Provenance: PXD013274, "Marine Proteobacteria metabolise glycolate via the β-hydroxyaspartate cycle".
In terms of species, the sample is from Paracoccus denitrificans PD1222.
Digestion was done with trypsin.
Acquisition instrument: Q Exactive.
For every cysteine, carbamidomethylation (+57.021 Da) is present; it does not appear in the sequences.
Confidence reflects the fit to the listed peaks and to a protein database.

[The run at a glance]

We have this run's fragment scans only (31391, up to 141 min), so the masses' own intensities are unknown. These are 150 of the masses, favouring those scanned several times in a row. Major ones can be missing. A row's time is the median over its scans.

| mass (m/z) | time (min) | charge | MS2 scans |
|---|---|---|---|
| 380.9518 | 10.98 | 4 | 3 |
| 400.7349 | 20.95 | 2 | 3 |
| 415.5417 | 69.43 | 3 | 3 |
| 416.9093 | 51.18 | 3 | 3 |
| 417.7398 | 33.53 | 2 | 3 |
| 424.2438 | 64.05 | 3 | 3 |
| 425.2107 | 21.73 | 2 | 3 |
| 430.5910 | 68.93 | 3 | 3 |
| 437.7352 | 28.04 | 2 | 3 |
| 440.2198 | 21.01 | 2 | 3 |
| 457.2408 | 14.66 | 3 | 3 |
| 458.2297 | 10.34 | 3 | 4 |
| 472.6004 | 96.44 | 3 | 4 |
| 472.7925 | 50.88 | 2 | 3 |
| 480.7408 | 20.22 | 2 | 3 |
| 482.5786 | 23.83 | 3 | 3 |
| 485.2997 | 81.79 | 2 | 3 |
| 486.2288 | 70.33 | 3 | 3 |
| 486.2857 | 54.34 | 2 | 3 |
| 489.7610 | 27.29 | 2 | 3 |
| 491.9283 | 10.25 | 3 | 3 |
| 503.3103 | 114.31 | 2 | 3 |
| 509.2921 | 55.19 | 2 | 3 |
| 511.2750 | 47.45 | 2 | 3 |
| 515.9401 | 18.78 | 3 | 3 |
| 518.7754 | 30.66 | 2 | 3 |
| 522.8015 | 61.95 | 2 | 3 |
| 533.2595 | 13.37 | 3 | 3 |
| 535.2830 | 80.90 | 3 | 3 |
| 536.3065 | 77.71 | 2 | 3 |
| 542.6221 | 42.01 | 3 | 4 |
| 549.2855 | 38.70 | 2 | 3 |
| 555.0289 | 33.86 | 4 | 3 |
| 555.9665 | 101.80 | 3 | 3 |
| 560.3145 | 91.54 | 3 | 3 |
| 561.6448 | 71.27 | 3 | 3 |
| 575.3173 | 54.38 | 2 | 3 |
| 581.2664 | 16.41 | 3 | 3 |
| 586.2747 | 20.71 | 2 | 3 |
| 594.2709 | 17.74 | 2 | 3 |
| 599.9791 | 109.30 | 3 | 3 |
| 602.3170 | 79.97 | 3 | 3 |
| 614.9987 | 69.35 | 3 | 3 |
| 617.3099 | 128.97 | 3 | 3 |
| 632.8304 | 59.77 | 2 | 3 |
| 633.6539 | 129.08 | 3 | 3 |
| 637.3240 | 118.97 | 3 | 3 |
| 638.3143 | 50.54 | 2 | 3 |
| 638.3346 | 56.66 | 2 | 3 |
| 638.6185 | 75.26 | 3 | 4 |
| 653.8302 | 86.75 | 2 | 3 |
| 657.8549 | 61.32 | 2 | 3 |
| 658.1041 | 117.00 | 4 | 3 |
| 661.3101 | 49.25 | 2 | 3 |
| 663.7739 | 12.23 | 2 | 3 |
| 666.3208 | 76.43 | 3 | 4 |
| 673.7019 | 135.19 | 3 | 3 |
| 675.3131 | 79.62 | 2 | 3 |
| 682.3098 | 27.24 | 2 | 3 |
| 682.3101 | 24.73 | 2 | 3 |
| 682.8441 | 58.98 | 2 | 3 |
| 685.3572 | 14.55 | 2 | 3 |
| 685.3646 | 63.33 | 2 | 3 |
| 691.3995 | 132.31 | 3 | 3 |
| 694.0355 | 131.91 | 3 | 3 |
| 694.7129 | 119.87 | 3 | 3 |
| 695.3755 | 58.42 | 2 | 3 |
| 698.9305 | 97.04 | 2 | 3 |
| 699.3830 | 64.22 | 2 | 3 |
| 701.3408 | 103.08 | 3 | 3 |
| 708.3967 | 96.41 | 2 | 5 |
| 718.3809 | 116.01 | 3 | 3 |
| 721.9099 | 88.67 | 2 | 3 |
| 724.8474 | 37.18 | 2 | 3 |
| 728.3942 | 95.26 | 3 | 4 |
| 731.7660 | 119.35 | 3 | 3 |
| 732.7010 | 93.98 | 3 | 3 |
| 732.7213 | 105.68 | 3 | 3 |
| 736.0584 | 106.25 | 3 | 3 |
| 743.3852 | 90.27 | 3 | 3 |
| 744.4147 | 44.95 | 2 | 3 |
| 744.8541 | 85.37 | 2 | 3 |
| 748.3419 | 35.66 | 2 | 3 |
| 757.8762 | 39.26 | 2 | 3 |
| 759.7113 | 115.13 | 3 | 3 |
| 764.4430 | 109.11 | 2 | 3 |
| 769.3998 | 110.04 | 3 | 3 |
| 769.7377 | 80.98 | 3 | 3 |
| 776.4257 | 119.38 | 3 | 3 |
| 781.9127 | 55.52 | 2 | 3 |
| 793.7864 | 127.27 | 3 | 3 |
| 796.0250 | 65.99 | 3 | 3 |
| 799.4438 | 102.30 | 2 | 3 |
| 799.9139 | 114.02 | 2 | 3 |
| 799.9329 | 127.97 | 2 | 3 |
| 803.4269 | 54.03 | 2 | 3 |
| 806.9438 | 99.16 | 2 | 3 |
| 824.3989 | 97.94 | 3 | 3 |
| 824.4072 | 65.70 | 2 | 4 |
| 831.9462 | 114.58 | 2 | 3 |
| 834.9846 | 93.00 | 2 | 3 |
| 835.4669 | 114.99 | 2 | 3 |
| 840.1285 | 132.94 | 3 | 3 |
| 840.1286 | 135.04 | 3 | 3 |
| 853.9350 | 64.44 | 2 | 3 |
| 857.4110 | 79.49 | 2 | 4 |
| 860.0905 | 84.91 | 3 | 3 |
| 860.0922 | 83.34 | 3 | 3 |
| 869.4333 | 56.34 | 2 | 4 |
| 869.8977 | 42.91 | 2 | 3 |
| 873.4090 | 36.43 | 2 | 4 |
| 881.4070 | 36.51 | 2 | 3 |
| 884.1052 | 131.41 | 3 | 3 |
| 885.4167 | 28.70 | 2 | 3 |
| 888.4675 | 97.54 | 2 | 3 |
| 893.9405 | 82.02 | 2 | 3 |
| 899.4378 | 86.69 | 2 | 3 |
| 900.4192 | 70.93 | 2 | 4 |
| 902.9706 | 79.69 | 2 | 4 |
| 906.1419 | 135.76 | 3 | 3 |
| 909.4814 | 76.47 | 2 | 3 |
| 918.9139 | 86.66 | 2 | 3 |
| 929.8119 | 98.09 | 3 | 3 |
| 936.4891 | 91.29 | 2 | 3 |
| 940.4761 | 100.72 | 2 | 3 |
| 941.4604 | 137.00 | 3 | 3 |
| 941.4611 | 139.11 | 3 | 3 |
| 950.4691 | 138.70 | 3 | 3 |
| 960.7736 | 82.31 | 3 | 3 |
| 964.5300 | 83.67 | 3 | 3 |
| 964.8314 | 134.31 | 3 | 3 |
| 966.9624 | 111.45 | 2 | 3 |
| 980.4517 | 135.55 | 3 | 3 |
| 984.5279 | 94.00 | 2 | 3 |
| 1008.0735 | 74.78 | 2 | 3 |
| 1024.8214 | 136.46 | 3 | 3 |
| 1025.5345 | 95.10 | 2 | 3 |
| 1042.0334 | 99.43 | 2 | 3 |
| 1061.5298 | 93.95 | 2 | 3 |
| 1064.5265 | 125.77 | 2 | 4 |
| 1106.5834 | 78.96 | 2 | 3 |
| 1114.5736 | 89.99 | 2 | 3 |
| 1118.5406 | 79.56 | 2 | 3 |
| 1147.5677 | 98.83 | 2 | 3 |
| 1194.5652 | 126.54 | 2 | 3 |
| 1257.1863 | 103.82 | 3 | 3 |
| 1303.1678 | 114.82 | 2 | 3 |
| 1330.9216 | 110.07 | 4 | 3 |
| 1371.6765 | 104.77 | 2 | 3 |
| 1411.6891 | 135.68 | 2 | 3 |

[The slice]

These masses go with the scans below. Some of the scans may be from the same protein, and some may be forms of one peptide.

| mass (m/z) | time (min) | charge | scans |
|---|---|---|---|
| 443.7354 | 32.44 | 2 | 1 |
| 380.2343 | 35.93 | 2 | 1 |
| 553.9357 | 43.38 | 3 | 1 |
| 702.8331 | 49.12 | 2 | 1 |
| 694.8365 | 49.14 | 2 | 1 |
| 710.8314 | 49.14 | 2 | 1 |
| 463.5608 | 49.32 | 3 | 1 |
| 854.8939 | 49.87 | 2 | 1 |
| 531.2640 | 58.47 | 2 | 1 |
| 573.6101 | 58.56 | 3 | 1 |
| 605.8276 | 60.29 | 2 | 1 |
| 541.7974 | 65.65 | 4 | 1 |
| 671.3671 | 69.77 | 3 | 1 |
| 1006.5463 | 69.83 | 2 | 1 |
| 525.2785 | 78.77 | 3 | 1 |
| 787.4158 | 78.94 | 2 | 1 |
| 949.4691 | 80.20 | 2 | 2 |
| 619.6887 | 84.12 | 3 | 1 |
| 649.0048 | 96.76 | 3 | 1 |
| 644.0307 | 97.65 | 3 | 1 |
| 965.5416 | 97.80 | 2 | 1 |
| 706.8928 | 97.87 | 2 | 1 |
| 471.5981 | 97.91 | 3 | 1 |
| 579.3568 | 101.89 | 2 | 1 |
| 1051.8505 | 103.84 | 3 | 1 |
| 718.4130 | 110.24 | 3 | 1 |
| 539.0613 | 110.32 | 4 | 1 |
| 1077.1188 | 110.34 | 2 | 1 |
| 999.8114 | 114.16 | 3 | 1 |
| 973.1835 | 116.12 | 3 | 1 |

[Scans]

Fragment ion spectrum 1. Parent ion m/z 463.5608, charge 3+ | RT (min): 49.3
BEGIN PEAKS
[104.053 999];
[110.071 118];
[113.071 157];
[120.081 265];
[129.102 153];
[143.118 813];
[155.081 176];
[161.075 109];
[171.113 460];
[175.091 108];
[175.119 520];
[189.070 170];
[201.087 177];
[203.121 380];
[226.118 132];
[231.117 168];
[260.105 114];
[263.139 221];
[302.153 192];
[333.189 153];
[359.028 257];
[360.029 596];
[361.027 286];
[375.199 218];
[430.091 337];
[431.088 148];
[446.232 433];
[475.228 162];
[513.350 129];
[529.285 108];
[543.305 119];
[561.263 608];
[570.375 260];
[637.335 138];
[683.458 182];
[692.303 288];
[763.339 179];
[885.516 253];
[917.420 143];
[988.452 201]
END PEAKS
Annotation: 175.119: y(1), 375.199: y(3), 446.232: y(4), 561.263: y(5), 692.303: y(6), 763.339: y(7), 917.420: y(9), 988.452: y(10), 171.113: b(2), 302.153: b(3), 529.285: b(6), 143.118: a(2), 155.081: int. GP, 201.087: int. AE, 203.121: int. VM-28, 226.118: int. AGP, 231.117: int. VM, 104.053: imm(M)
Candidates:
1) AVMVAGPAMDAAER, probability 99%
Protein: Ancillary SecYEG translocon subunit/Cell division coordinator CpoB TPR domain-containing protein (Pden_2425, A1B4R8)
Apparently also in the isolation window: IGMAESDLGPLKR (3+, m/z 462.92): 513.350: y(4), 570.375: y(5), 683.458: y(6), 885.516: y(8)

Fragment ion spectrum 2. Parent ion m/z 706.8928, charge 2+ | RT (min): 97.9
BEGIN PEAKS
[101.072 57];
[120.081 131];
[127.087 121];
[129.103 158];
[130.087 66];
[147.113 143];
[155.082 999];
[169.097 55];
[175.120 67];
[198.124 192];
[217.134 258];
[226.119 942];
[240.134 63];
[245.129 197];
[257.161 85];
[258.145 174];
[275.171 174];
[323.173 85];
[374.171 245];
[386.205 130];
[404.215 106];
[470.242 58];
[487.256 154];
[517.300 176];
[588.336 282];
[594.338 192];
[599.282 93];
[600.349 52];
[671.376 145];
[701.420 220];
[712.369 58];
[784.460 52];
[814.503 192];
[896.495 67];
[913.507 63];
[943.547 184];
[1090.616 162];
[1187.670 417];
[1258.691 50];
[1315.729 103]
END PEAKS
Annotation: 147.113: y(1), 275.171: y(2), 404.215: y(3), 517.300: y(4), 588.336: y(5), 701.420: y(6), 814.503: y(7), 943.547: y(8), 1090.616: y(9), 1187.670: y(10), 594.338: y(10)^2+, 1315.729: y(12), 155.082: b(2), 226.119: b(3), 323.173: b(4), 470.242: b(5), 599.282: b(6), 712.369: b(7), 896.495: b(9), 129.103: y(1)-18, 130.087: y(1)-17, 257.161: y(2)-18, 258.145: y(2)-17, 386.205: y(3)-18, 127.087: a(2), 198.124: a(3), 169.097: int. AP, 217.134: int. PF-28, 245.129: int. PF, 374.171: int. PFE, 487.256: int. PFEL, 671.376: int. PFELLA, 101.072: imm(Q), 120.081: imm(F)
Candidates:
1) PGAPFELLALEQK, probability 99%
Protein: Ancillary SecYEG translocon subunit/Cell division coordinator CpoB TPR domain-containing protein (Pden_2425, A1B4R8)

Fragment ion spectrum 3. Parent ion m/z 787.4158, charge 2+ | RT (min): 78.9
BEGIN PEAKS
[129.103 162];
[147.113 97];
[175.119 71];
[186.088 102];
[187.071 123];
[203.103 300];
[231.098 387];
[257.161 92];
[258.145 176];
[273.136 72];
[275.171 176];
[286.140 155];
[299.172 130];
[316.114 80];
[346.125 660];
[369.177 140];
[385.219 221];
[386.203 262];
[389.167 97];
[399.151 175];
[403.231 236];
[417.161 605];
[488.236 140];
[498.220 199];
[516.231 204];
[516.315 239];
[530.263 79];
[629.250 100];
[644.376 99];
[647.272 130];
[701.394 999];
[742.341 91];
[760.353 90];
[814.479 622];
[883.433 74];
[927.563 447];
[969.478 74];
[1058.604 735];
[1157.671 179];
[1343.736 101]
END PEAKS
Annotation: 147.113: y(1), 275.171: y(2), 403.231: y(3), 516.315: y(4), 644.376: y(5), 701.394: y(6), 814.479: y(7), 927.563: y(8), 1058.604: y(9), 1157.671: y(10), 1343.736: y(12), 231.098: b(2), 346.125: b(3), 417.161: b(4), 516.231: b(5), 647.272: b(6), 760.353: b(7), 129.103: y(1)-18, 257.161: y(2)-18, 258.145: y(2)-17, 385.219: y(3)-18, 386.203: y(3)-17, 399.151: b(4)-18, 498.220: b(5)-18, 742.341: b(7)-18, 203.103: a(2), 389.167: a(4), 488.236: a(5), 186.088: int. GQ, 187.071: int. DA, 286.140: int. DAV, 299.172: int. IGQ, 316.114: int. EDA
Candidates:
1) TEDAVMLIGQIQQK, probability 99%
Protein: Ancillary SecYEG translocon subunit/Cell division coordinator CpoB TPR domain-containing protein (Pden_2425, A1B4R8)

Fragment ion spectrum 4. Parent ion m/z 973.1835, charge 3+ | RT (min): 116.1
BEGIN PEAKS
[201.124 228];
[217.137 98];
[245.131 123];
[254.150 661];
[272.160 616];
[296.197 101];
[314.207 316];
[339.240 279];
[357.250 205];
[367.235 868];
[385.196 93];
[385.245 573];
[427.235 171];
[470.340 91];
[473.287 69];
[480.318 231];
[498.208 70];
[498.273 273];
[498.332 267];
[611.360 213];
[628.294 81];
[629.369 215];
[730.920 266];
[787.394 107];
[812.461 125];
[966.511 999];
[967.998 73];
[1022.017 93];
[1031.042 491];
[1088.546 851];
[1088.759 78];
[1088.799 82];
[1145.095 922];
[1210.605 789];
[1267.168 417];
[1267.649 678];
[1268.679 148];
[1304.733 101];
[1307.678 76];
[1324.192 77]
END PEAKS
Annotation: 473.287: y(4), 812.461: y(7), 1304.733: y(12), 730.920: y(13)^2+, 966.511: y(18)^2+, 1031.042: y(19)^2+, 1088.546: y(20)^2+, 1145.095: y(21)^2+, 1210.605: y(22)^2+, 272.160: b(3), 385.245: b(4), 498.332: b(5), 629.369: b(6), 1022.017: y(19)-18^2+, 254.150: b(3)-18, 367.235: b(4)-18, 480.318: b(5)-18, 611.360: b(6)-18, 1267.649: b(12)-18, 357.250: a(4), 201.124: int. LS, 217.137: int. LM-28, 245.131: int. LM, 296.197: int. LSI-18, 314.207: int. LSI
Candidates:
1) ALSILMIDEPMAGDRPQPGLPLELNAR, probability 90%
Protein: Transcriptional regulator, AraC family with amidase-like domain (Pden_2953, A1B693)

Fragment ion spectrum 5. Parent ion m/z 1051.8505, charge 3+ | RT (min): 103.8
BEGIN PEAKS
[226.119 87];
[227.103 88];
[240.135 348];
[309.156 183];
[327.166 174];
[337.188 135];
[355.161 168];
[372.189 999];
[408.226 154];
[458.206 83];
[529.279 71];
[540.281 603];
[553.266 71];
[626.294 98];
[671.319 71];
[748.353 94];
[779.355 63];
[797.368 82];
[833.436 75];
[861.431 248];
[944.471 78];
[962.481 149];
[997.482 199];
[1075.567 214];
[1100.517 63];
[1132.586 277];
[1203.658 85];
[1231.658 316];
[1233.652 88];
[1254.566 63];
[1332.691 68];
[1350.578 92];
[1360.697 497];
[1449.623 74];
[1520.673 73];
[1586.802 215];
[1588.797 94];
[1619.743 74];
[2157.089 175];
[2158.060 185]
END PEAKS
Annotation: 372.189: y(4), 540.281: y(6), 671.319: y(7), 997.482: y(10), 309.156: b(5)^2+, 748.353: b(6), 861.431: b(7), 962.481: b(8), 1075.567: b(9), 1132.586: b(10), 1231.658: b(11), 1360.697: b(12), 1586.802: b(14), 2157.089: b(20), 355.161: y(4)-17, 944.471: b(8)-18, 529.279: b(9)-18^2+, 833.436: a(7), 1203.658: a(11), 226.119: int. PQ, 227.103: int. EP, 240.135: int. APA, 327.166: int. PQT, 337.188: int. PAPA, 408.226: int. PAPAA, 458.206: int. PQTM, 626.294: int. PQTMPA
Candidates:
1) RLSEMMITLGVEPEPSEGSLPQTMPAPAAN, probability 90%
Protein: Ancillary SecYEG translocon subunit/Cell division coordinator CpoB TPR domain-containing protein (Pden_2425, A1B4R8)

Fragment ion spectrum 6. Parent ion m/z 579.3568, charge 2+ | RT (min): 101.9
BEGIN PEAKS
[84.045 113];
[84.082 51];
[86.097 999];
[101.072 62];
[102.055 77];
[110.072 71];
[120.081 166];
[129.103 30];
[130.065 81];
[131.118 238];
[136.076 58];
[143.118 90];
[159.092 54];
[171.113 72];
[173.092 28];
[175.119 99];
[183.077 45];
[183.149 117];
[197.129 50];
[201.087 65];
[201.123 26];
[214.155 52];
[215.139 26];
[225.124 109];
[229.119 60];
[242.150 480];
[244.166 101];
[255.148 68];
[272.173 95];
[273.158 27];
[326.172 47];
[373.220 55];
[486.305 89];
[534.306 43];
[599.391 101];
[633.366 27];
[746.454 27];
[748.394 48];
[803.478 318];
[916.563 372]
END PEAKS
Annotation: 175.119: y(1), 272.173: y(2), 373.220: y(3), 486.305: y(4), 599.391: y(5), 746.454: y(6), 803.478: y(7), 916.563: y(8), 242.150: b(2), 255.148: y(2)-17, 225.124: b(2)-17, 214.155: a(2), 143.118: int. IG-28, 171.113: int. IG, 197.129: int. LT-18, 215.139: int. LT, 84.045: imm(Q-17), 86.097: imm(L/I), 101.072: imm(Q), 120.081: imm(F)
Candidates:
1) LQIGFLLTPR, probability 99%
Protein: Transcriptional regulator, AraC family with amidase-like domain (Pden_2953, A1B693)

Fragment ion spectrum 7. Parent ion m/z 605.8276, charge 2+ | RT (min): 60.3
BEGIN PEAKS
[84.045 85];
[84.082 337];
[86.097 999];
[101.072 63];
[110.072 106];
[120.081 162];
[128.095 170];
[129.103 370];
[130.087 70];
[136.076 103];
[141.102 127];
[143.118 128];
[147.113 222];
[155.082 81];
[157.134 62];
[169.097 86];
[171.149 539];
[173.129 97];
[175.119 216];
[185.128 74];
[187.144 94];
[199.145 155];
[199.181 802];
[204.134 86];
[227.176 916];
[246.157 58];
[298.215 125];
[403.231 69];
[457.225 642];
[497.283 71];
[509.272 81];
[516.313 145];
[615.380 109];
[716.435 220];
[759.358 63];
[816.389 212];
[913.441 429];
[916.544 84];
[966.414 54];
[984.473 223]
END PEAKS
Annotation: 147.113: y(1), 204.134: y(2), 509.272: y(5), 816.389: y(8), 913.441: y(9), 457.225: y(9)^2+, 984.473: y(10), 227.176: b(2), 298.215: b(3), 129.103: y(1)-18, 130.087: y(1)-17, 199.181: a(2), 141.102: int. AP-28, 155.082: int. PG, 157.134: int. LA-28, 169.097: int. AP, 185.128: int. LA, 84.082: imm(K-17), 86.097: imm(L/I), 120.081: imm(F), 136.076: imm(Y)
Candidates:
1) LLAPGSYSAFGK, probability 99%
Protein: Cobalamin synthesis protein, P47K (Pden_1331, A1B1P2)
Apparently also in the isolation window: VVSDKNEQTVTVLVER (3+, m/z 606.00): 175.119: y(1), 199.145: b(2), 403.231: y(3), 516.313: y(4), 615.380: y(5), 716.435: y(6), 916.544: y(8)

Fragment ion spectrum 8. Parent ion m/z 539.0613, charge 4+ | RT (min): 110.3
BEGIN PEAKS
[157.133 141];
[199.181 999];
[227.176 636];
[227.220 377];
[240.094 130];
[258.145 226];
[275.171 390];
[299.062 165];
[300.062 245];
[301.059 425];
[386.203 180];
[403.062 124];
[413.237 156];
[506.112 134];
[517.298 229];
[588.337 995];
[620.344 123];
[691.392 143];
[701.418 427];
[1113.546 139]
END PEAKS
Against scan 2, this peptide measures about 740.45 Da heavier. The peaks in common include that scan's y(2), y(4), y(5) and y(6).
Annotation: 275.171: y(2), 517.298: y(4), 588.337: y(5), 701.418: y(6), 227.176: b(2), 413.237: b(4), 258.145: y(2)-17, 386.203: y(3)-18, 199.181: a(2)
Candidates:
1) LLADLSKPGAPFELLALEQK, probability 90%
Protein: Ancillary SecYEG translocon subunit/Cell division coordinator CpoB TPR domain-containing protein (Pden_2425, A1B4R8)

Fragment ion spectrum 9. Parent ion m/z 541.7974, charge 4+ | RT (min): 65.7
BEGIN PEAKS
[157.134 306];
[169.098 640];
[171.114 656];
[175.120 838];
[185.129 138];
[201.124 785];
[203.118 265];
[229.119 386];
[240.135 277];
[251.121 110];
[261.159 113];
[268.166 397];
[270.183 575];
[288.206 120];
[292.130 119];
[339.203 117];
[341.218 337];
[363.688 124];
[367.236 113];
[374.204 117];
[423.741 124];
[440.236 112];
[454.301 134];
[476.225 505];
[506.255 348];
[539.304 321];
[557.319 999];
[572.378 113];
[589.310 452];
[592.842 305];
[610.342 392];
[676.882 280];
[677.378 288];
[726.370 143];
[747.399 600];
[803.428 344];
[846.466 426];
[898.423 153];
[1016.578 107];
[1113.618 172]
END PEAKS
Annotation: 175.120: y(1), 440.236: y(3), 539.304: y(4), 610.342: y(5), 747.399: y(6), 374.204: y(6)^2+, 846.466: y(7), 423.741: y(7)^2+, 1016.578: y(9), 1113.618: y(10), 557.319: y(10)^2+, 592.842: y(11)^2+, 676.882: y(13)^2+, 171.114: b(2), 270.183: b(3), 341.218: b(4), 454.301: b(5), 157.134: int. AL-28, 169.098: int. PA, 185.129: int. AL, 240.135: int. PAA, 268.166: int. PAV, 339.203: int. APAV, 367.236: int. PAVV, 677.378: y(13)^2+ iso1
Candidates:
1) GLVALQDDPAAPAVVHAVQHR, probability 99%
Protein: Cobalamin synthesis protein, P47K (Pden_1331, A1B1P2)
Apparently also in the isolation window: VEGMKDHIEDLGDHIWDR (4+, m/z 542.01): 229.119: b(2), 476.225: y(3), 589.310: y(4), 726.370: y(5), 898.423: y(7)

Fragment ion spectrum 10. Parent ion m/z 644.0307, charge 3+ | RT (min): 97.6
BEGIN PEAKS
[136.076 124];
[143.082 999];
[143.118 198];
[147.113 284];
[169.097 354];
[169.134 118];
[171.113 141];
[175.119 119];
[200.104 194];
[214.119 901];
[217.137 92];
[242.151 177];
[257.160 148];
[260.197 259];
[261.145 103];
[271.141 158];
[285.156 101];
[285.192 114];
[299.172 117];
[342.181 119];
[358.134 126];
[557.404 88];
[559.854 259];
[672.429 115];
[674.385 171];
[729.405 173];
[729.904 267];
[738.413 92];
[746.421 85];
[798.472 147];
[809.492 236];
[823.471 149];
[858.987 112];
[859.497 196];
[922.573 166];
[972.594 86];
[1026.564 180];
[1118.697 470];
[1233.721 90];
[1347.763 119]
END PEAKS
Annotation: 147.113: y(1), 260.197: y(2), 557.404: y(5), 672.429: y(6), 809.492: y(7), 922.573: y(8), 1118.697: y(10), 559.854: y(10)^2+, 1233.721: y(11), 1347.763: y(12), 674.385: y(12)^2+, 738.413: y(13)^2+, 823.471: y(15)^2+, 858.987: y(16)^2+, 143.082: b(2), 214.119: b(3), 285.156: b(4), 342.181: b(5), 729.405: y(13)-18^2+, 729.904: y(13)-17^2+, 257.160: a(4), 143.118: int. GL-28, 171.113: int. GL, 200.104: int. AAG, 242.151: int. LQ, 271.141: int. AAAG, 299.172: int. GLQ, 358.134: int. QND, 859.497: y(16)^2+ iso1
Candidates:
1) AAAAGLQNDPVLHDLALLK, probability 99%
Protein: Ancillary SecYEG translocon subunit/Cell division coordinator CpoB TPR domain-containing protein (Pden_2425, A1B4R8)

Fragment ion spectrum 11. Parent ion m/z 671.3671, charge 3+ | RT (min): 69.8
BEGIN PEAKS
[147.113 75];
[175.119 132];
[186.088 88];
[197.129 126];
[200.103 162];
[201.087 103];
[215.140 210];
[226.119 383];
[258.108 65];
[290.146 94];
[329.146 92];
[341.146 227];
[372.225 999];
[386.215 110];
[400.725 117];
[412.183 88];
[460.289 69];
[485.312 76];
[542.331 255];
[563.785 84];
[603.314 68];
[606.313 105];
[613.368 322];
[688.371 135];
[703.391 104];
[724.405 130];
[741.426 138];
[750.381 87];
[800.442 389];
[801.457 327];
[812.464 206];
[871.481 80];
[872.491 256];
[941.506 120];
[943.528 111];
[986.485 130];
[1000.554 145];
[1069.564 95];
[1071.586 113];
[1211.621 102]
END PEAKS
Annotation: 147.113: y(1), 372.225: y(3), 485.312: y(4), 542.331: y(5), 613.368: y(6), 741.426: y(7), 812.464: y(8), 941.506: y(9), 1069.564: y(11), 688.371: b(6), 801.457: b(7), 872.491: b(8), 943.528: b(9), 1000.554: b(10), 1071.586: b(11), 724.405: y(7)-17, 200.103: int. AQ, 201.087: int. AE, 226.119: int. PQ, 258.108: int. GAE, 329.146: int. EAQ
Candidates:
1) KVLSEMLAAGAEAQAGLPQK, probability 99%
Protein: Ancillary SecYEG translocon subunit/Cell division coordinator CpoB TPR domain-containing protein (Pden_2425, A1B4R8)
Apparently also in the isolation window: GQMDQQIPQDAPGWVVSR (3+, m/z 671.33): 175.119: y(1), 186.088: b(2), 460.289: y(4), 703.391: y(6), 800.442: y(7), 871.481: y(8), 1211.621: y(11)

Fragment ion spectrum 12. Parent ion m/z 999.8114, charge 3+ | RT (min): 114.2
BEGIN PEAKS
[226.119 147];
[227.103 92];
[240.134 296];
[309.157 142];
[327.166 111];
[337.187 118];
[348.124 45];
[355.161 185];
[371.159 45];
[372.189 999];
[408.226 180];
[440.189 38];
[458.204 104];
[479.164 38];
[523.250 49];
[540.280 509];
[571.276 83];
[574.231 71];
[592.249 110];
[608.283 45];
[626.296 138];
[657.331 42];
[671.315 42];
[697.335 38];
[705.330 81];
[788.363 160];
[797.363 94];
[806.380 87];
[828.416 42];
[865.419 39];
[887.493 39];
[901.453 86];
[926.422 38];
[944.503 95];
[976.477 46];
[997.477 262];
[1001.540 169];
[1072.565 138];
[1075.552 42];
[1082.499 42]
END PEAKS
Relative to scan 5, this peptide measures about 156.12 Da lighter. The peaks in common include scan 5's y(4), y(6), y(7) and y(10). Moved by the same mass: scan 5's b(6) to 592.249 (b(5) here), b(7) to 705.330 (b(6) here), b(8) to 806.380 (b(7) here), b(10) to 976.477 (b(9) here), b(11) to 1075.552 (b(10) here).
Annotation: 372.189: y(4), 540.280: y(6), 671.315: y(7), 997.477: y(10), 592.249: b(5), 705.330: b(6), 806.380: b(7), 976.477: b(9), 1075.552: b(10), 355.161: y(4)-17, 523.250: y(6)-17, 574.231: b(5)-18, 788.363: b(7)-18, 901.453: b(8)-18, 226.119: int. PQ, 227.103: int. EP, 240.134: int. APA, 309.157: int. PQT-18, 327.166: int. PQT, 337.187: int. PAPA, 348.124: int. SEM, 371.159: int. PSEG, 408.226: int. PAPAA, 458.204: int. PQTM, 479.164: int. SEMM, 571.276: int. PSEGSL, 626.296: int. PQTMPA
Candidates:
1) LSEMMITLGVEPEPSEGSLPQTMPAPAAN, probability 90%
Protein: Ancillary SecYEG translocon subunit/Cell division coordinator CpoB TPR domain-containing protein (Pden_2425, A1B4R8)

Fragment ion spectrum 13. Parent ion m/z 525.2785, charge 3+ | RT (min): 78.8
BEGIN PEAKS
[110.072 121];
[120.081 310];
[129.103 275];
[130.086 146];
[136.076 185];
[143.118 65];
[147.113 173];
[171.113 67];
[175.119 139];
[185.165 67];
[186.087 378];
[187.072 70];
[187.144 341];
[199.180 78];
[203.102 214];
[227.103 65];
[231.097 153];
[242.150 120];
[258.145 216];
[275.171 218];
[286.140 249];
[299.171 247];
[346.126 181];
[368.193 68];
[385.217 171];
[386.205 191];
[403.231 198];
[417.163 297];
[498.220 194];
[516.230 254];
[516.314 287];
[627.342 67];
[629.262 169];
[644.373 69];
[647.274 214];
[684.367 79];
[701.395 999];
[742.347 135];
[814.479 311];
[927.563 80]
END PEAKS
Same neutral mass as scan 3, in a different charge state and at about the same time. Shared peaks include that scan's y(1), y(2), y(3), y(4), y(5), y(6), y(7) and y(8).
Annotation: 147.113: y(1), 275.171: y(2), 403.231: y(3), 516.314: y(4), 644.373: y(5), 701.395: y(6), 814.479: y(7), 927.563: y(8), 231.097: b(2), 346.126: b(3), 417.163: b(4), 516.230: b(5), 647.274: b(6), 129.103: y(1)-18, 130.086: y(1)-17, 258.145: y(2)-17, 385.217: y(3)-18, 386.205: y(3)-17, 627.342: y(5)-17, 684.367: y(6)-17, 498.220: b(5)-18, 629.262: b(6)-18, 742.347: b(7)-18, 203.102: a(2), 143.118: int. AV-28, 171.113: int. AV, 186.087: int. GQ, 187.072: int. DA, 242.150: int. QI, 286.140: int. DAV, 299.171: int. IGQ
Candidates:
1) TEDAVMLIGQIQQK, probability 99%
Protein: Ancillary SecYEG translocon subunit/Cell division coordinator CpoB TPR domain-containing protein (Pden_2425, A1B4R8)

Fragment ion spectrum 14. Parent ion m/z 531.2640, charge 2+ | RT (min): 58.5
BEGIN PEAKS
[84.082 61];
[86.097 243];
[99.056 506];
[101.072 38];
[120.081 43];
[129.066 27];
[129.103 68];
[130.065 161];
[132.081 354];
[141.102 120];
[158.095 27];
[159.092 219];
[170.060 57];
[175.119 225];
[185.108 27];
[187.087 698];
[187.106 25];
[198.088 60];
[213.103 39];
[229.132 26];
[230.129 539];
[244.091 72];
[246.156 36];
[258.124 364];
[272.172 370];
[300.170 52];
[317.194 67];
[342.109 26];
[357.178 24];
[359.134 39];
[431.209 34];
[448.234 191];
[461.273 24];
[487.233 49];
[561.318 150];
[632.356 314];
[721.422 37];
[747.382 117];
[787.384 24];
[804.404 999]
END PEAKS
Annotation: 175.119: y(1), 246.156: y(2), 317.194: y(3), 448.234: y(4), 561.318: y(5), 632.356: y(6), 747.382: y(7), 804.404: y(8), 258.124: b(2), 158.095: y(1)-17, 229.132: y(2)-17, 300.170: y(3)-17, 431.209: y(4)-17, 787.384: y(8)-17, 487.233: y(9)-17^2+, 230.129: a(2), 244.091: int. GDA, 357.178: int. GDAI, 359.134: int. WGD, 86.097: imm(L/I), 159.092: imm(W)
Candidates:
1) AWGDAIMAAR, probability 99%
Protein: Ancillary SecYEG translocon subunit/Cell division coordinator CpoB TPR domain-containing protein (Pden_2425, A1B4R8)

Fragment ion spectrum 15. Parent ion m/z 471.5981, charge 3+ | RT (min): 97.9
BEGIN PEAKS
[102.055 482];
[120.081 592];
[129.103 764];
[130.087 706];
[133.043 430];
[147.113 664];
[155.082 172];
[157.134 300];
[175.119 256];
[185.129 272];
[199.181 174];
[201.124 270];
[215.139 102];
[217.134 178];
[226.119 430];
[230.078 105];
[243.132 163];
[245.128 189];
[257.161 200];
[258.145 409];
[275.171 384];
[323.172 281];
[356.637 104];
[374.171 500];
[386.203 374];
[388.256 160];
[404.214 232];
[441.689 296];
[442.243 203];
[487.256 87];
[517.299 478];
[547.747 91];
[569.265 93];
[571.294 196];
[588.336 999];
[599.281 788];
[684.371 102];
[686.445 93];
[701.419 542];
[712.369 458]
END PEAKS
The same neutral mass as scan 2, in a different charge state and at about the same time. Shared peaks include that scan's b(6), b(7), y(1), y(2), y(3), y(4), y(5) and y(6).
Annotation: 147.113: y(1), 275.171: y(2), 404.214: y(3), 517.299: y(4), 588.336: y(5), 701.419: y(6), 155.082: b(2), 226.119: b(3), 323.172: b(4), 599.281: b(6), 712.369: b(7), 129.103: y(1)-18, 130.087: y(1)-17, 257.161: y(2)-18, 258.145: y(2)-17, 386.203: y(3)-18, 684.371: a(7), 157.134: int. LA-28, 185.129: int. LA, 215.139: int. EL-28, 217.134: int. PF-28, 243.132: int. EL, 245.128: int. PF, 374.171: int. PFE, 487.256: int. PFEL, 102.055: imm(E), 120.081: imm(F)
Candidates:
1) PGAPFELLALEQK, probability 99%
Protein: Ancillary SecYEG translocon subunit/Cell division coordinator CpoB TPR domain-containing protein (Pden_2425, A1B4R8)

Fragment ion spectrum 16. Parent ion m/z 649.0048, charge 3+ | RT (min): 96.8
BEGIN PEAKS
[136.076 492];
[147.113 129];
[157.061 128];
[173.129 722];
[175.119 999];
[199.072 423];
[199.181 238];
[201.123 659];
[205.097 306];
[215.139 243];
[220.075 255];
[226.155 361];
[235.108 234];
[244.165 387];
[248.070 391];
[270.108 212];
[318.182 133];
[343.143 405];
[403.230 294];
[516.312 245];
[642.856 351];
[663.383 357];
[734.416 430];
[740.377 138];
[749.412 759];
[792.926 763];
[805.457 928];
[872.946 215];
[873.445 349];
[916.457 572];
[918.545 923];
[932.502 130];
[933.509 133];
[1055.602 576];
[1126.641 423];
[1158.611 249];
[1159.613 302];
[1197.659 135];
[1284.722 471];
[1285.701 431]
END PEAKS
Annotation: 175.119: y(1), 403.230: y(3), 516.312: y(4), 663.383: y(5), 734.416: y(6), 805.457: y(7), 918.545: y(8), 1055.602: y(9), 1126.641: y(10), 1197.659: y(11), 1284.722: y(12), 642.856: y(12)^2+, 749.412: y(15)^2+, 792.926: y(16)^2+, 872.946: y(17)^2+, 916.457: y(18)^2+, 201.123: b(2), 343.143: b(3)-18, 173.129: a(2), 220.075: int. SC-28, 248.070: int. SC, 873.445: y(17)^2+ iso1
Candidates:
1) ISCSGGVSAAHLAAFLIDR, probability 99%
Protein: Transcriptional regulator, AraC family with amidase-like domain (Pden_2953, A1B693)

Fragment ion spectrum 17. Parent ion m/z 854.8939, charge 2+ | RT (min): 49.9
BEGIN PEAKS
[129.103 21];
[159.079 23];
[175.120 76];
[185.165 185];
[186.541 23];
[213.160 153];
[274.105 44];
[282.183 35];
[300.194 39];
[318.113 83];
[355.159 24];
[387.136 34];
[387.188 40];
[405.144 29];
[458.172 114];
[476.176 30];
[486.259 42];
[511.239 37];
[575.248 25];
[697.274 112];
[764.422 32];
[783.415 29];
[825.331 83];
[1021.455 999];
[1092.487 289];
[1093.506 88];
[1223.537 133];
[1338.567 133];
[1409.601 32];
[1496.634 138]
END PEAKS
Annotation: 175.120: y(1), 697.274: y(6), 825.331: y(7), 1021.455: y(9), 511.239: y(9)^2+, 1092.487: y(10), 1223.537: y(11), 1338.567: y(12), 1409.601: y(13), 1496.634: y(14), 213.160: b(2), 300.194: b(3), 486.259: b(5), 282.183: b(3)-18, 185.165: a(2), 159.079: int. SA, 274.105: int. SAD, 318.113: int. ADM, 387.188: int. LSAD, 405.144: int. SADM
Candidates:
1) VLSADMAPVQSSCGMR, probability 99%
Protein: Transcriptional regulator, AraC family with amidase-like domain (Pden_2953, A1B693)

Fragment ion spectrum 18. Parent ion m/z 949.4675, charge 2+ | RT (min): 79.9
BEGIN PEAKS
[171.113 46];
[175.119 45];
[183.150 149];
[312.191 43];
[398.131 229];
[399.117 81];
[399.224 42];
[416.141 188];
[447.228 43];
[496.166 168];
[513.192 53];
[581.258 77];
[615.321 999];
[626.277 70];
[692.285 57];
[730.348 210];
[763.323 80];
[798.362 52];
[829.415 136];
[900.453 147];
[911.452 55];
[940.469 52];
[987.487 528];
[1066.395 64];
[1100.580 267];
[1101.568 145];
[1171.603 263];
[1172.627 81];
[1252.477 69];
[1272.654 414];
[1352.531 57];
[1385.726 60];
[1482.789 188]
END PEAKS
Annotation: 175.119: y(1), 447.228: y(5), 615.321: y(7), 730.348: y(8), 829.415: y(9), 900.453: y(10), 987.487: y(11), 1171.603: y(13), 1272.654: y(14), 1385.726: y(15), 1482.789: y(16), 416.141: b(4), 513.192: b(5), 626.277: b(6), 798.362: b(8), 911.452: b(9), 398.131: b(4)-18, 399.117: b(4)-17, 496.166: b(5)-17, 940.469: precursor-18^2+, 171.113: int. AV, 312.191: int. PIT
Candidates:
1) QGDDPITALSAVDPAGSAGR, probability 99%
Protein: Ancillary SecYEG translocon subunit/Cell division coordinator CpoB TPR domain-containing protein (Pden_2425, A1B4R8)

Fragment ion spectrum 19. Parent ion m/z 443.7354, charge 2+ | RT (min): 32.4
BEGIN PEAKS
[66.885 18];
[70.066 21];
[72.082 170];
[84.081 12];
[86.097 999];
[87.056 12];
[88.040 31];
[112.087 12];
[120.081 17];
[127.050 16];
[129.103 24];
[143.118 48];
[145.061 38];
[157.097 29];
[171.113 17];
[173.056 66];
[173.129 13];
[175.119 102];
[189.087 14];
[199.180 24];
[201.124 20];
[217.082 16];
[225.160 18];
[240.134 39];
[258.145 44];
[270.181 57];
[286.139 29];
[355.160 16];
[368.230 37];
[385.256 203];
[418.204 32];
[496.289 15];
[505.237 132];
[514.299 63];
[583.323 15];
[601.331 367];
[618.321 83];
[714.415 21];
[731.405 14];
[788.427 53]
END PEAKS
Annotation: 175.119: y(1), 385.256: y(3), 514.299: y(4), 601.331: y(5), 714.415: y(6), 173.056: b(2), 286.139: b(3), 368.230: y(3)-17, 496.289: y(4)-18, 583.323: y(5)-18, 355.160: b(4)-18, 88.040: a(1), 145.061: a(2), 258.145: a(3), 143.118: int. GL-28, 171.113: int. GL, 173.129: int. LS-28, 189.087: int. SE-28, 201.124: int. LS, 217.082: int. SE, 70.066: imm(P), 86.097: imm(L/I), 112.087: imm(R-17)
Candidates:
1) DGLSEPLR, probability 99%
Protein: Ancillary SecYEG translocon subunit/Cell division coordinator CpoB TPR domain-containing protein (Pden_2425, A1B4R8)

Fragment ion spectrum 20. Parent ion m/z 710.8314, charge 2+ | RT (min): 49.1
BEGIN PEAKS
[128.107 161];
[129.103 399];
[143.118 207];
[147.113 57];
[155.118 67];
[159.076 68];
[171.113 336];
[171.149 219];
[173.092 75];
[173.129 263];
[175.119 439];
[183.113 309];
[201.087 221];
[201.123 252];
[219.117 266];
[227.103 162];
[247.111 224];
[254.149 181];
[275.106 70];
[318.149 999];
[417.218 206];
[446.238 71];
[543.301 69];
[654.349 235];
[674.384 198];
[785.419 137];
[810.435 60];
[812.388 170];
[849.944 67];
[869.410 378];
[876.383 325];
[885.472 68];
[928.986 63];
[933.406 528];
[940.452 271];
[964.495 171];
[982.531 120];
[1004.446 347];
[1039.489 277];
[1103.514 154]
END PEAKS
Compared with scan 1, this peptide measures about 31.99 Da heavier. Shared peaks include scan 1's b(2), y(1) and y(4).
Annotation: 175.119: y(1), 446.238: y(4), 876.383: y(8), 933.406: y(9), 1004.446: y(10), 1103.514: y(11), 171.113: b(2), 318.149: b(3), 417.218: b(4), 812.388: y(8)-64, 869.410: y(9)-64, 940.452: y(10)-64, 254.149: b(3)-64, 143.118: a(2), 173.092: int. AE-28, 201.087: int. AE, 219.117: int. VM[Oxidation]-28, 247.111: int. VM[Oxidation]
Candidates:
1) AVM[Oxidation]VAGPAM[Oxidation]DAAER, probability 99%
Protein: Ancillary SecYEG translocon subunit/Cell division coordinator CpoB TPR domain-containing protein (Pden_2425, A1B4R8)

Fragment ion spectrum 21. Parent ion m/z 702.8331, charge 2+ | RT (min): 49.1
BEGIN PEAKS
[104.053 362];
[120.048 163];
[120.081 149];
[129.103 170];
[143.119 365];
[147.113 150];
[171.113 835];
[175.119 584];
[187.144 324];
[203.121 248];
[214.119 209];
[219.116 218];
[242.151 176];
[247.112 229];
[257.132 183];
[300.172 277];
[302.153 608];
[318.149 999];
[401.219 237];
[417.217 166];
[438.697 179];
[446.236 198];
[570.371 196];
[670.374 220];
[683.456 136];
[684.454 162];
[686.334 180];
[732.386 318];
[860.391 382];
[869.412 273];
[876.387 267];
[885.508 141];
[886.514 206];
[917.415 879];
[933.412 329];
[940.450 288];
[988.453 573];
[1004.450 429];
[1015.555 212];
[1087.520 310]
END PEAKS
Against scan 20, the neutral mass is about 16.00 Da lighter. The peaks in common include that scan's b(2), b(3), b(4), y(1) and y(4). Shifted by that mass: scan 20's y(8) to 860.391, y(9) to 917.415, y(10) to 988.453, y(11) to 1087.520.
Annotation: 175.119: y(1), 446.236: y(4), 860.391: y(8), 917.415: y(9), 988.453: y(10), 1087.520: y(11), 171.113: b(2), 318.149: b(3), 417.217: b(4), 143.119: a(2), 219.116: int. VM[Oxidation]-28, 247.112: int. VM[Oxidation], 104.053: imm(M)
Candidates:
1) AVM[Oxidation]VAGPAMDAAER, probability 98%
Protein: Ancillary SecYEG translocon subunit/Cell division coordinator CpoB TPR domain-containing protein (Pden_2425, A1B4R8)

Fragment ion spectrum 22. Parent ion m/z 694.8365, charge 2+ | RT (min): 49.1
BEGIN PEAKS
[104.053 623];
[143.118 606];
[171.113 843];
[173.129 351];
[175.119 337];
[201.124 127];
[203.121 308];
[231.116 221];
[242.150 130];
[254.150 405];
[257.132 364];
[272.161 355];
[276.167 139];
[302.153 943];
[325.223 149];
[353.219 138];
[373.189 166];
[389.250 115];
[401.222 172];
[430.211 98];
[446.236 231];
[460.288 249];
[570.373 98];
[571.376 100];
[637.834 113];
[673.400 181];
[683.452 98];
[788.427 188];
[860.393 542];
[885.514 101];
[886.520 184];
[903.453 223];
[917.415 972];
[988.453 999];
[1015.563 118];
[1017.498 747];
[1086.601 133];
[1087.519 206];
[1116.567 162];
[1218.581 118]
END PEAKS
Same neutral mass as scan 1, at another charge and at about the same time. Recurring here: that scan's b(2), b(3), y(1), y(4), y(9) and y(10).
Annotation: 175.119: y(1), 446.236: y(4), 860.393: y(8), 917.415: y(9), 988.453: y(10), 1087.519: y(11), 171.113: b(2), 302.153: b(3), 401.222: b(4), 143.118: a(2), 203.121: int. VM-28, 231.116: int. VM, 104.053: imm(M)
Candidates:
1) AVMVAGPAMDAAER, probability 99%
Protein: Ancillary SecYEG translocon subunit/Cell division coordinator CpoB TPR domain-containing protein (Pden_2425, A1B4R8)
Apparently also in the isolation window: GLTVNDNNVALTR (2+, m/z 693.87): 272.161: b(3), 276.167: y(2), 389.250: y(3), 460.288: y(4), 673.400: y(6)

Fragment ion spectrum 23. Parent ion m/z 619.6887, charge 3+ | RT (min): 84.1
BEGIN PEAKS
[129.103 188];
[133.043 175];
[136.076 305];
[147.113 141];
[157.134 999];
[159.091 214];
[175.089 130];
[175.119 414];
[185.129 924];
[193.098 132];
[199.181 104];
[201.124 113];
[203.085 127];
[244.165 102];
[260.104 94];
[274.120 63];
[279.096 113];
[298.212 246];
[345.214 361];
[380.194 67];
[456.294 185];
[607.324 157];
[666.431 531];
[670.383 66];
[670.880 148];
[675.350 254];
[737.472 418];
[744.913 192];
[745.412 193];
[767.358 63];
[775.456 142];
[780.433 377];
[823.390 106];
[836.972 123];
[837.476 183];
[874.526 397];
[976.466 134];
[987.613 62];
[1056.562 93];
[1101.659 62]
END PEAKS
Annotation: 175.119: y(1), 456.294: y(4), 666.431: y(6), 737.472: y(7), 874.526: y(8), 987.613: y(9), 1101.659: y(10), 744.913: y(13)^2+, 780.433: y(14)^2+, 836.972: y(15)^2+, 185.129: b(2), 298.212: b(3), 670.880: y(12)-17^2+, 157.134: a(2), 175.089: int. AM-28, 203.085: int. AM, 745.412: y(13)^2+ iso1, 837.476: y(15)^2+ iso1
Candidates:
1) ALLAMQQNLHAPLPIAR, probability 99%
Protein: Transcriptional regulator, AraC family with amidase-like domain (Pden_2953, A1B693)
Apparently also in the isolation window: EHLGGICLNWGCIPTK (3+, m/z 618.97): 147.113: y(1), 345.214: y(3), 380.194: b(3), 607.324: b(6), 675.350: y(6)

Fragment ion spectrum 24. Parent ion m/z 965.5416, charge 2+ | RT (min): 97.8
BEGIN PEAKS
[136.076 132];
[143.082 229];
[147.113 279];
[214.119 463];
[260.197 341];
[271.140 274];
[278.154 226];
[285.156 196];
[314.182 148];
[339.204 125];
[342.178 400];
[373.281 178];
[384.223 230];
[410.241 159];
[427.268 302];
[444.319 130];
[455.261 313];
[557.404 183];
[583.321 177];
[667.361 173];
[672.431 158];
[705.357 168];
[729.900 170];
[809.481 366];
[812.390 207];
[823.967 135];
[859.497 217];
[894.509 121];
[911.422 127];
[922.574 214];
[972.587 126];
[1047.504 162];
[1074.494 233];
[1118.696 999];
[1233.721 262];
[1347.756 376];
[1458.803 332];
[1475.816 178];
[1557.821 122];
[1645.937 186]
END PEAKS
The same neutral mass as scan 10, in a different charge state and at about the same time. Recurring here: scan 10's y(2), y(5), y(6), y(7), y(8), y(10), y(11) and y(12).
Annotation: 147.113: y(1), 260.197: y(2), 373.281: y(3), 444.319: y(4), 557.404: y(5), 672.431: y(6), 809.481: y(7), 922.574: y(8), 1118.696: y(10), 1233.721: y(11), 1347.756: y(12), 1475.816: y(13), 1645.937: y(15), 894.509: y(17)^2+, 143.082: b(2), 214.119: b(3), 285.156: b(4), 342.178: b(5), 455.261: b(6), 583.321: b(7), 812.390: b(9), 1458.803: y(13)-17, 729.900: y(13)-17^2+, 314.182: a(5), 427.268: a(6), 271.140: int. AAAG
Candidates:
1) AAAAGLQNDPVLHDLALLK, probability 99%
Protein: Ancillary SecYEG translocon subunit/Cell division coordinator CpoB TPR domain-containing protein (Pden_2425, A1B4R8)

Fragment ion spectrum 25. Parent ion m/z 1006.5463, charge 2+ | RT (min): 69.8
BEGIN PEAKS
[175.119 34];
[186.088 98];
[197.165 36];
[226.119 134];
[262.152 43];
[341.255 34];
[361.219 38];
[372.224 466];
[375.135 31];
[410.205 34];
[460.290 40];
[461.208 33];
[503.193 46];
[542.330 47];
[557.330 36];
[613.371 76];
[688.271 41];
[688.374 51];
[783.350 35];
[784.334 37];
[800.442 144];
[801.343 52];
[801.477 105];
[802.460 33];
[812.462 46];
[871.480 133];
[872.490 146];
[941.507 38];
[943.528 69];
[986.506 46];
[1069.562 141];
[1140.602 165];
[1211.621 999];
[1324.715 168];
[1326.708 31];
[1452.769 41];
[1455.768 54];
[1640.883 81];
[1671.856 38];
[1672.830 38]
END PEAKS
The same neutral mass as scan 11, in a different charge state and at about the same time. The peaks in common include scan 11's b(8), b(9), y(3), y(5), y(6), y(8), y(9) and y(11).
Annotation: 372.224: y(3), 542.330: y(5), 613.371: y(6), 812.462: y(8), 941.507: y(9), 1069.562: y(11), 1140.602: y(12), 1324.715: y(14), 1455.768: y(15), 1671.856: y(17), 341.255: b(3), 557.330: b(5), 688.374: b(6), 872.490: b(8), 943.528: b(9), 1640.883: b(17), 1452.769: b(15)-18, 226.119: int. PQ, 461.208: int. LSEM
Candidates:
1) KVLSEMLAAGAEAQAGLPQK, probability 99%
Protein: Ancillary SecYEG translocon subunit/Cell division coordinator CpoB TPR domain-containing protein (Pden_2425, A1B4R8)

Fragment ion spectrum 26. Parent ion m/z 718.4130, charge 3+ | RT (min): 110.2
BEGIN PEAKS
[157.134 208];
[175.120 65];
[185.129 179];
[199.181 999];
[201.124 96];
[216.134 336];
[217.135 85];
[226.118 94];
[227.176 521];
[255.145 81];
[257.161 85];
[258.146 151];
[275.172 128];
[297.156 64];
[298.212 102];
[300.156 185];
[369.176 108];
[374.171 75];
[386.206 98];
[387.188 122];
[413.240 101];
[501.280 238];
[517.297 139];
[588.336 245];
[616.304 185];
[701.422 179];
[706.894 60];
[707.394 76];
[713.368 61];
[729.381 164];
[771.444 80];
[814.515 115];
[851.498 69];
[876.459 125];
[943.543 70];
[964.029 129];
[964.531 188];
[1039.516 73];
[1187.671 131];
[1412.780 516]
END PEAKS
Same neutral mass as scan 8, in a different charge state and at about the same time. Recurring here: scan 8's b(2), b(4), y(2), y(4), y(5) and y(6).
Annotation: 275.172: y(2), 517.297: y(4), 588.336: y(5), 701.422: y(6), 943.543: y(8), 1187.671: y(10), 1412.780: y(13), 706.894: y(13)^2+, 964.029: y(18)^2+, 227.176: b(2), 298.212: b(3), 413.240: b(4), 257.161: y(2)-18, 258.146: y(2)-17, 386.206: y(3)-18, 387.188: y(3)-17, 199.181: a(2), 201.124: int. LS, 216.134: int. SK, 226.118: int. PGA, 300.156: int. LAD, 374.171: int. PFE, 707.394: y(13)^2+ iso1, 964.531: y(18)^2+ iso1
Candidates:
1) LLADLSKPGAPFELLALEQK, probability 99%
Protein: Ancillary SecYEG translocon subunit/Cell division coordinator CpoB TPR domain-containing protein (Pden_2425, A1B4R8)
Apparently also in the isolation window: AIIEKPAQPPSNFAVTGLYFLDGTAPR (4+, m/z 719.14): 175.120: y(1), 185.129: b(2), 501.280: y(5), 616.304: y(6), 851.498: b(8), 876.459: y(8), 1039.516: y(9)

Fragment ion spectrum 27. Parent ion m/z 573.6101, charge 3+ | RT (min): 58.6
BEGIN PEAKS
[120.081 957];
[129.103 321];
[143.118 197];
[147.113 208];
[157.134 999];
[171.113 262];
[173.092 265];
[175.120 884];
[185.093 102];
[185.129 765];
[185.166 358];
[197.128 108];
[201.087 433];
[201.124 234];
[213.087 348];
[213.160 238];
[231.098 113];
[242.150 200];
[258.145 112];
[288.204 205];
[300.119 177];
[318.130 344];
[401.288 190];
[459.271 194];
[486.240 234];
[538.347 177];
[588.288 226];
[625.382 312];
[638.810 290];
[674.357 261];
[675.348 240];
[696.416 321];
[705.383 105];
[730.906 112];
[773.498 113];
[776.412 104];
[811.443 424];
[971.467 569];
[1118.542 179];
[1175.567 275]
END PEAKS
Annotation: 175.120: y(1), 288.204: y(2), 401.288: y(3), 538.347: y(4), 625.382: y(5), 696.416: y(6), 811.443: y(7), 971.467: y(8), 486.240: y(8)^2+, 1118.542: y(9), 1175.567: y(10), 588.288: y(10)^2+, 638.810: y(11)^2+, 185.129: b(2), 157.134: a(2), 173.092: int. AE-28, 201.087: int. AE, 213.087: int. ET-18, 231.098: int. ET, 120.081: imm(F)
Candidates:
1) IAEETGFCDASHLIR, probability 99%
Protein: Transcriptional regulator, AraC family with amidase-like domain (Pden_2953, A1B693)

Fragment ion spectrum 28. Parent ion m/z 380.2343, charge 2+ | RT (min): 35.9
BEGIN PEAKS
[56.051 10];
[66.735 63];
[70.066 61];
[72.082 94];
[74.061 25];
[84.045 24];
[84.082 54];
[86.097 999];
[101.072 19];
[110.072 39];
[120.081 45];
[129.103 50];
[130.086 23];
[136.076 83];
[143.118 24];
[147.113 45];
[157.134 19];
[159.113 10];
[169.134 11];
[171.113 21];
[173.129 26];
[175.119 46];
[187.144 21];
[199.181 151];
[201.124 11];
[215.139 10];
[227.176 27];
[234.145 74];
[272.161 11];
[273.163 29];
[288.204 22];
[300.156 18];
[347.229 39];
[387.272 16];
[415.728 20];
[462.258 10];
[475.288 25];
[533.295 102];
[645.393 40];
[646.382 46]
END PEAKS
Annotation: 147.113: y(1), 234.145: y(2), 347.229: y(3), 462.258: y(4), 533.295: y(5), 646.382: y(6), 227.176: b(2), 129.103: y(1)-18, 130.086: y(1)-17, 199.181: a(2), 173.129: int. LS-28, 201.124: int. LS, 300.156: int. LAD, 84.082: imm(K-17), 86.097: imm(L/I)
Candidates:
1) LLADLSK, probability 99%
Protein: Ancillary SecYEG translocon subunit/Cell division coordinator CpoB TPR domain-containing protein (Pden_2425, A1B4R8)

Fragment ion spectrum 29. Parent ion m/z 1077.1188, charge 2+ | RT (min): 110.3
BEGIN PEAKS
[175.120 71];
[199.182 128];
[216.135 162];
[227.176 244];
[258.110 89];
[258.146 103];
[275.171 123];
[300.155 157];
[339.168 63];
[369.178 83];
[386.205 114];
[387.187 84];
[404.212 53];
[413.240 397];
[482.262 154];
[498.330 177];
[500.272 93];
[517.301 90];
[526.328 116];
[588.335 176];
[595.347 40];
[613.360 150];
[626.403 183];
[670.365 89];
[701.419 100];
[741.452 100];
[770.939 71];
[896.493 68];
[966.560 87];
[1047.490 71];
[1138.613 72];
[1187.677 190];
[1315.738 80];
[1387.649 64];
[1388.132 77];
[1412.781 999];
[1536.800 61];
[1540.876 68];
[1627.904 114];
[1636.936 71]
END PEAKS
The same neutral mass as scan 26, at another charge and at about the same time. Recurring here: scan 26's b(2), b(4), y(2), y(4), y(5), y(6), y(10) and y(13).
Annotation: 275.171: y(2), 404.212: y(3), 517.301: y(4), 588.335: y(5), 701.419: y(6), 1187.677: y(10), 1315.738: y(12), 1412.781: y(13), 1540.876: y(14), 770.939: y(14)^2+, 1627.904: y(15), 227.176: b(2), 413.240: b(4), 526.328: b(5), 613.360: b(6), 741.452: b(7), 966.560: b(10), 670.365: b(13)^2+, 1636.936: b(16), 258.146: y(2)-17, 386.205: y(3)-18, 387.187: y(3)-17, 500.272: y(4)-17, 595.347: b(6)-18, 199.182: a(2), 498.330: a(5), 216.135: int. SK, 258.110: int. EQ, 300.155: int. LAD
Candidates:
1) LLADLSKPGAPFELLALEQK, probability 99%
Protein: Ancillary SecYEG translocon subunit/Cell division coordinator CpoB TPR domain-containing protein (Pden_2425, A1B4R8)

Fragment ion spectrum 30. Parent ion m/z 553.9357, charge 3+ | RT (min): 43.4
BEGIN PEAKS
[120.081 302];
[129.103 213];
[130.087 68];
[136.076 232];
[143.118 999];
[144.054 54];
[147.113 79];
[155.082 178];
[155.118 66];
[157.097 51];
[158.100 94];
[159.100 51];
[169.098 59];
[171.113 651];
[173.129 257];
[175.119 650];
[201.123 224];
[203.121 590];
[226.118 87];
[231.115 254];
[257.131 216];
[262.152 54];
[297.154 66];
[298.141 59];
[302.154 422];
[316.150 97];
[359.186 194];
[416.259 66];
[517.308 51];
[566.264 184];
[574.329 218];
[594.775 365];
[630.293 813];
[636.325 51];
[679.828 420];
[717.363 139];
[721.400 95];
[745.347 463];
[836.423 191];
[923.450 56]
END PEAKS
Relative to scan 1, the neutral mass is about 271.12 Da heavier. Shared peaks include that scan's b(2), b(3) and y(1). Shifted by that mass: scan 1's y(4) to 717.363 (y(6) here).
Annotation: 175.119: y(1), 717.363: y(6), 359.186: y(6)^2+, 566.264: y(10)^2+, 594.775: y(11)^2+, 630.293: y(12)^2+, 679.828: y(13)^2+, 745.347: y(14)^2+, 171.113: b(2), 302.154: b(3), 143.118: a(2), 155.082: int. GP, 169.098: int. PA, 203.121: int. VM-28, 226.118: int. AGP, 231.115: int. VM, 297.154: int. AGPA
Candidates:
1) AVMVAGPAMDAAERDR, probability 90%
Protein: Ancillary SecYEG translocon subunit/Cell division coordinator CpoB TPR domain-containing protein (Pden_2425, A1B4R8)

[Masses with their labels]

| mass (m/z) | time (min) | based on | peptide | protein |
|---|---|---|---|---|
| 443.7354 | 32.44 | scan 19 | DGLSEPLR | Ancillary SecYEG translocon subunit/Cell division coordinator CpoB TPR domain-containing protein (A1B4R8) |
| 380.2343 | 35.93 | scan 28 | LLADLSK | Ancillary SecYEG translocon subunit/Cell division coordinator CpoB TPR domain-containing protein (A1B4R8) |
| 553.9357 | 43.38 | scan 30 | AVMVAGPAMDAAERDR | Ancillary SecYEG translocon subunit/Cell division coordinator CpoB TPR domain-containing protein (A1B4R8) |
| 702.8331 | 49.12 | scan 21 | AVM[Oxidation]VAGPAMDAAER | Ancillary SecYEG translocon subunit/Cell division coordinator CpoB TPR domain-containing protein (A1B4R8) |
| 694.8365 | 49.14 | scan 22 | AVMVAGPAMDAAER | Ancillary SecYEG translocon subunit/Cell division coordinator CpoB TPR domain-containing protein (A1B4R8) |
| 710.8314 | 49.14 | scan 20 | AVM[Oxidation]VAGPAM[Oxidation]DAAER | Ancillary SecYEG translocon subunit/Cell division coordinator CpoB TPR domain-containing protein (A1B4R8) |
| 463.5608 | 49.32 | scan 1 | AVMVAGPAMDAAER | Ancillary SecYEG translocon subunit/Cell division coordinator CpoB TPR domain-containing protein (A1B4R8) |
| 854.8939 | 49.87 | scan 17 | VLSADMAPVQSSCGMR | Transcriptional regulator, AraC family with amidase-like domain (A1B693) |
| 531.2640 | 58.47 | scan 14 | AWGDAIMAAR | Ancillary SecYEG translocon subunit/Cell division coordinator CpoB TPR domain-containing protein (A1B4R8) |
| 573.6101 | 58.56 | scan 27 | IAEETGFCDASHLIR | Transcriptional regulator, AraC family with amidase-like domain (A1B693) |
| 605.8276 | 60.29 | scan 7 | LLAPGSYSAFGK | Cobalamin synthesis protein, P47K (A1B1P2) |
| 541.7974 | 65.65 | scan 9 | GLVALQDDPAAPAVVHAVQHR | Cobalamin synthesis protein, P47K (A1B1P2) |
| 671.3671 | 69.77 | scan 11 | KVLSEMLAAGAEAQAGLPQK | Ancillary SecYEG translocon subunit/Cell division coordinator CpoB TPR domain-containing protein (A1B4R8) |
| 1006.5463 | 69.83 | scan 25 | KVLSEMLAAGAEAQAGLPQK | Ancillary SecYEG translocon subunit/Cell division coordinator CpoB TPR domain-containing protein (A1B4R8) |
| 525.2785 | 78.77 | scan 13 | TEDAVMLIGQIQQK | Ancillary SecYEG translocon subunit/Cell division coordinator CpoB TPR domain-containing protein (A1B4R8) |
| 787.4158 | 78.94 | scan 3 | TEDAVMLIGQIQQK | Ancillary SecYEG translocon subunit/Cell division coordinator CpoB TPR domain-containing protein (A1B4R8) |
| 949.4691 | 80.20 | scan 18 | QGDDPITALSAVDPAGSAGR | Ancillary SecYEG translocon subunit/Cell division coordinator CpoB TPR domain-containing protein (A1B4R8) |
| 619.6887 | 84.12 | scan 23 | ALLAMQQNLHAPLPIAR | Transcriptional regulator, AraC family with amidase-like domain (A1B693) |
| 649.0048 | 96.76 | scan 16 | ISCSGGVSAAHLAAFLIDR | Transcriptional regulator, AraC family with amidase-like domain (A1B693) |
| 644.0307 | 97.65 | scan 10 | AAAAGLQNDPVLHDLALLK | Ancillary SecYEG translocon subunit/Cell division coordinator CpoB TPR domain-containing protein (A1B4R8) |
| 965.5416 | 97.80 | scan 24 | AAAAGLQNDPVLHDLALLK | Ancillary SecYEG translocon subunit/Cell division coordinator CpoB TPR domain-containing protein (A1B4R8) |
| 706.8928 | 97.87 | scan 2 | PGAPFELLALEQK | Ancillary SecYEG translocon subunit/Cell division coordinator CpoB TPR domain-containing protein (A1B4R8) |
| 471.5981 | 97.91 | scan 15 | PGAPFELLALEQK | Ancillary SecYEG translocon subunit/Cell division coordinator CpoB TPR domain-containing protein (A1B4R8) |
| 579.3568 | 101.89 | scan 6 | LQIGFLLTPR | Transcriptional regulator, AraC family with amidase-like domain (A1B693) |
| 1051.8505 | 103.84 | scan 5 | RLSEMMITLGVEPEPSEGSLPQTMPAPAAN | Ancillary SecYEG translocon subunit/Cell division coordinator CpoB TPR domain-containing protein (A1B4R8) |
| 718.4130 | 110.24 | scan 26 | LLADLSKPGAPFELLALEQK | Ancillary SecYEG translocon subunit/Cell division coordinator CpoB TPR domain-containing protein (A1B4R8) |
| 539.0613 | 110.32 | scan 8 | LLADLSKPGAPFELLALEQK | Ancillary SecYEG translocon subunit/Cell division coordinator CpoB TPR domain-containing protein (A1B4R8) |
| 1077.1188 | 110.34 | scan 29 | LLADLSKPGAPFELLALEQK | Ancillary SecYEG translocon subunit/Cell division coordinator CpoB TPR domain-containing protein (A1B4R8) |
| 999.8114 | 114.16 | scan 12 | LSEMMITLGVEPEPSEGSLPQTMPAPAAN | Ancillary SecYEG translocon subunit/Cell division coordinator CpoB TPR domain-containing protein (A1B4R8) |
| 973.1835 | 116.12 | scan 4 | ALSILMIDEPMAGDRPQPGLPLELNAR | Transcriptional regulator, AraC family with amidase-like domain (A1B693) |

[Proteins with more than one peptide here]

- Scans 1, 2, 3, 5, 8, 10, 11, 12, 13, 14, 15, 18, 19, 20, 21, 22, 24, 25, 26, 28, 29 and 30: 13 peptides of Ancillary SecYEG translocon subunit/Cell division coordinator CpoB TPR domain-containing protein (Pden_2425, A1B4R8). These scans cover residues 74-123, 130-184, 194-215 and 217-246 of its 246 residues.
- Scans 4, 6, 16, 17, 23 and 27: 6 peptides of Transcriptional regulator, AraC family with amidase-like domain (Pden_2953, A1B693). These scans cover residues 27-36, 68-83, 183-201, 211-237, 244-260 and 310-324 of its 349 residues.
- Scans 7 and 9: 2 peptides of Cobalamin synthesis protein, P47K (Pden_1331, A1B1P2). These scans cover residues 210-221 and 288-308 of its 366 residues.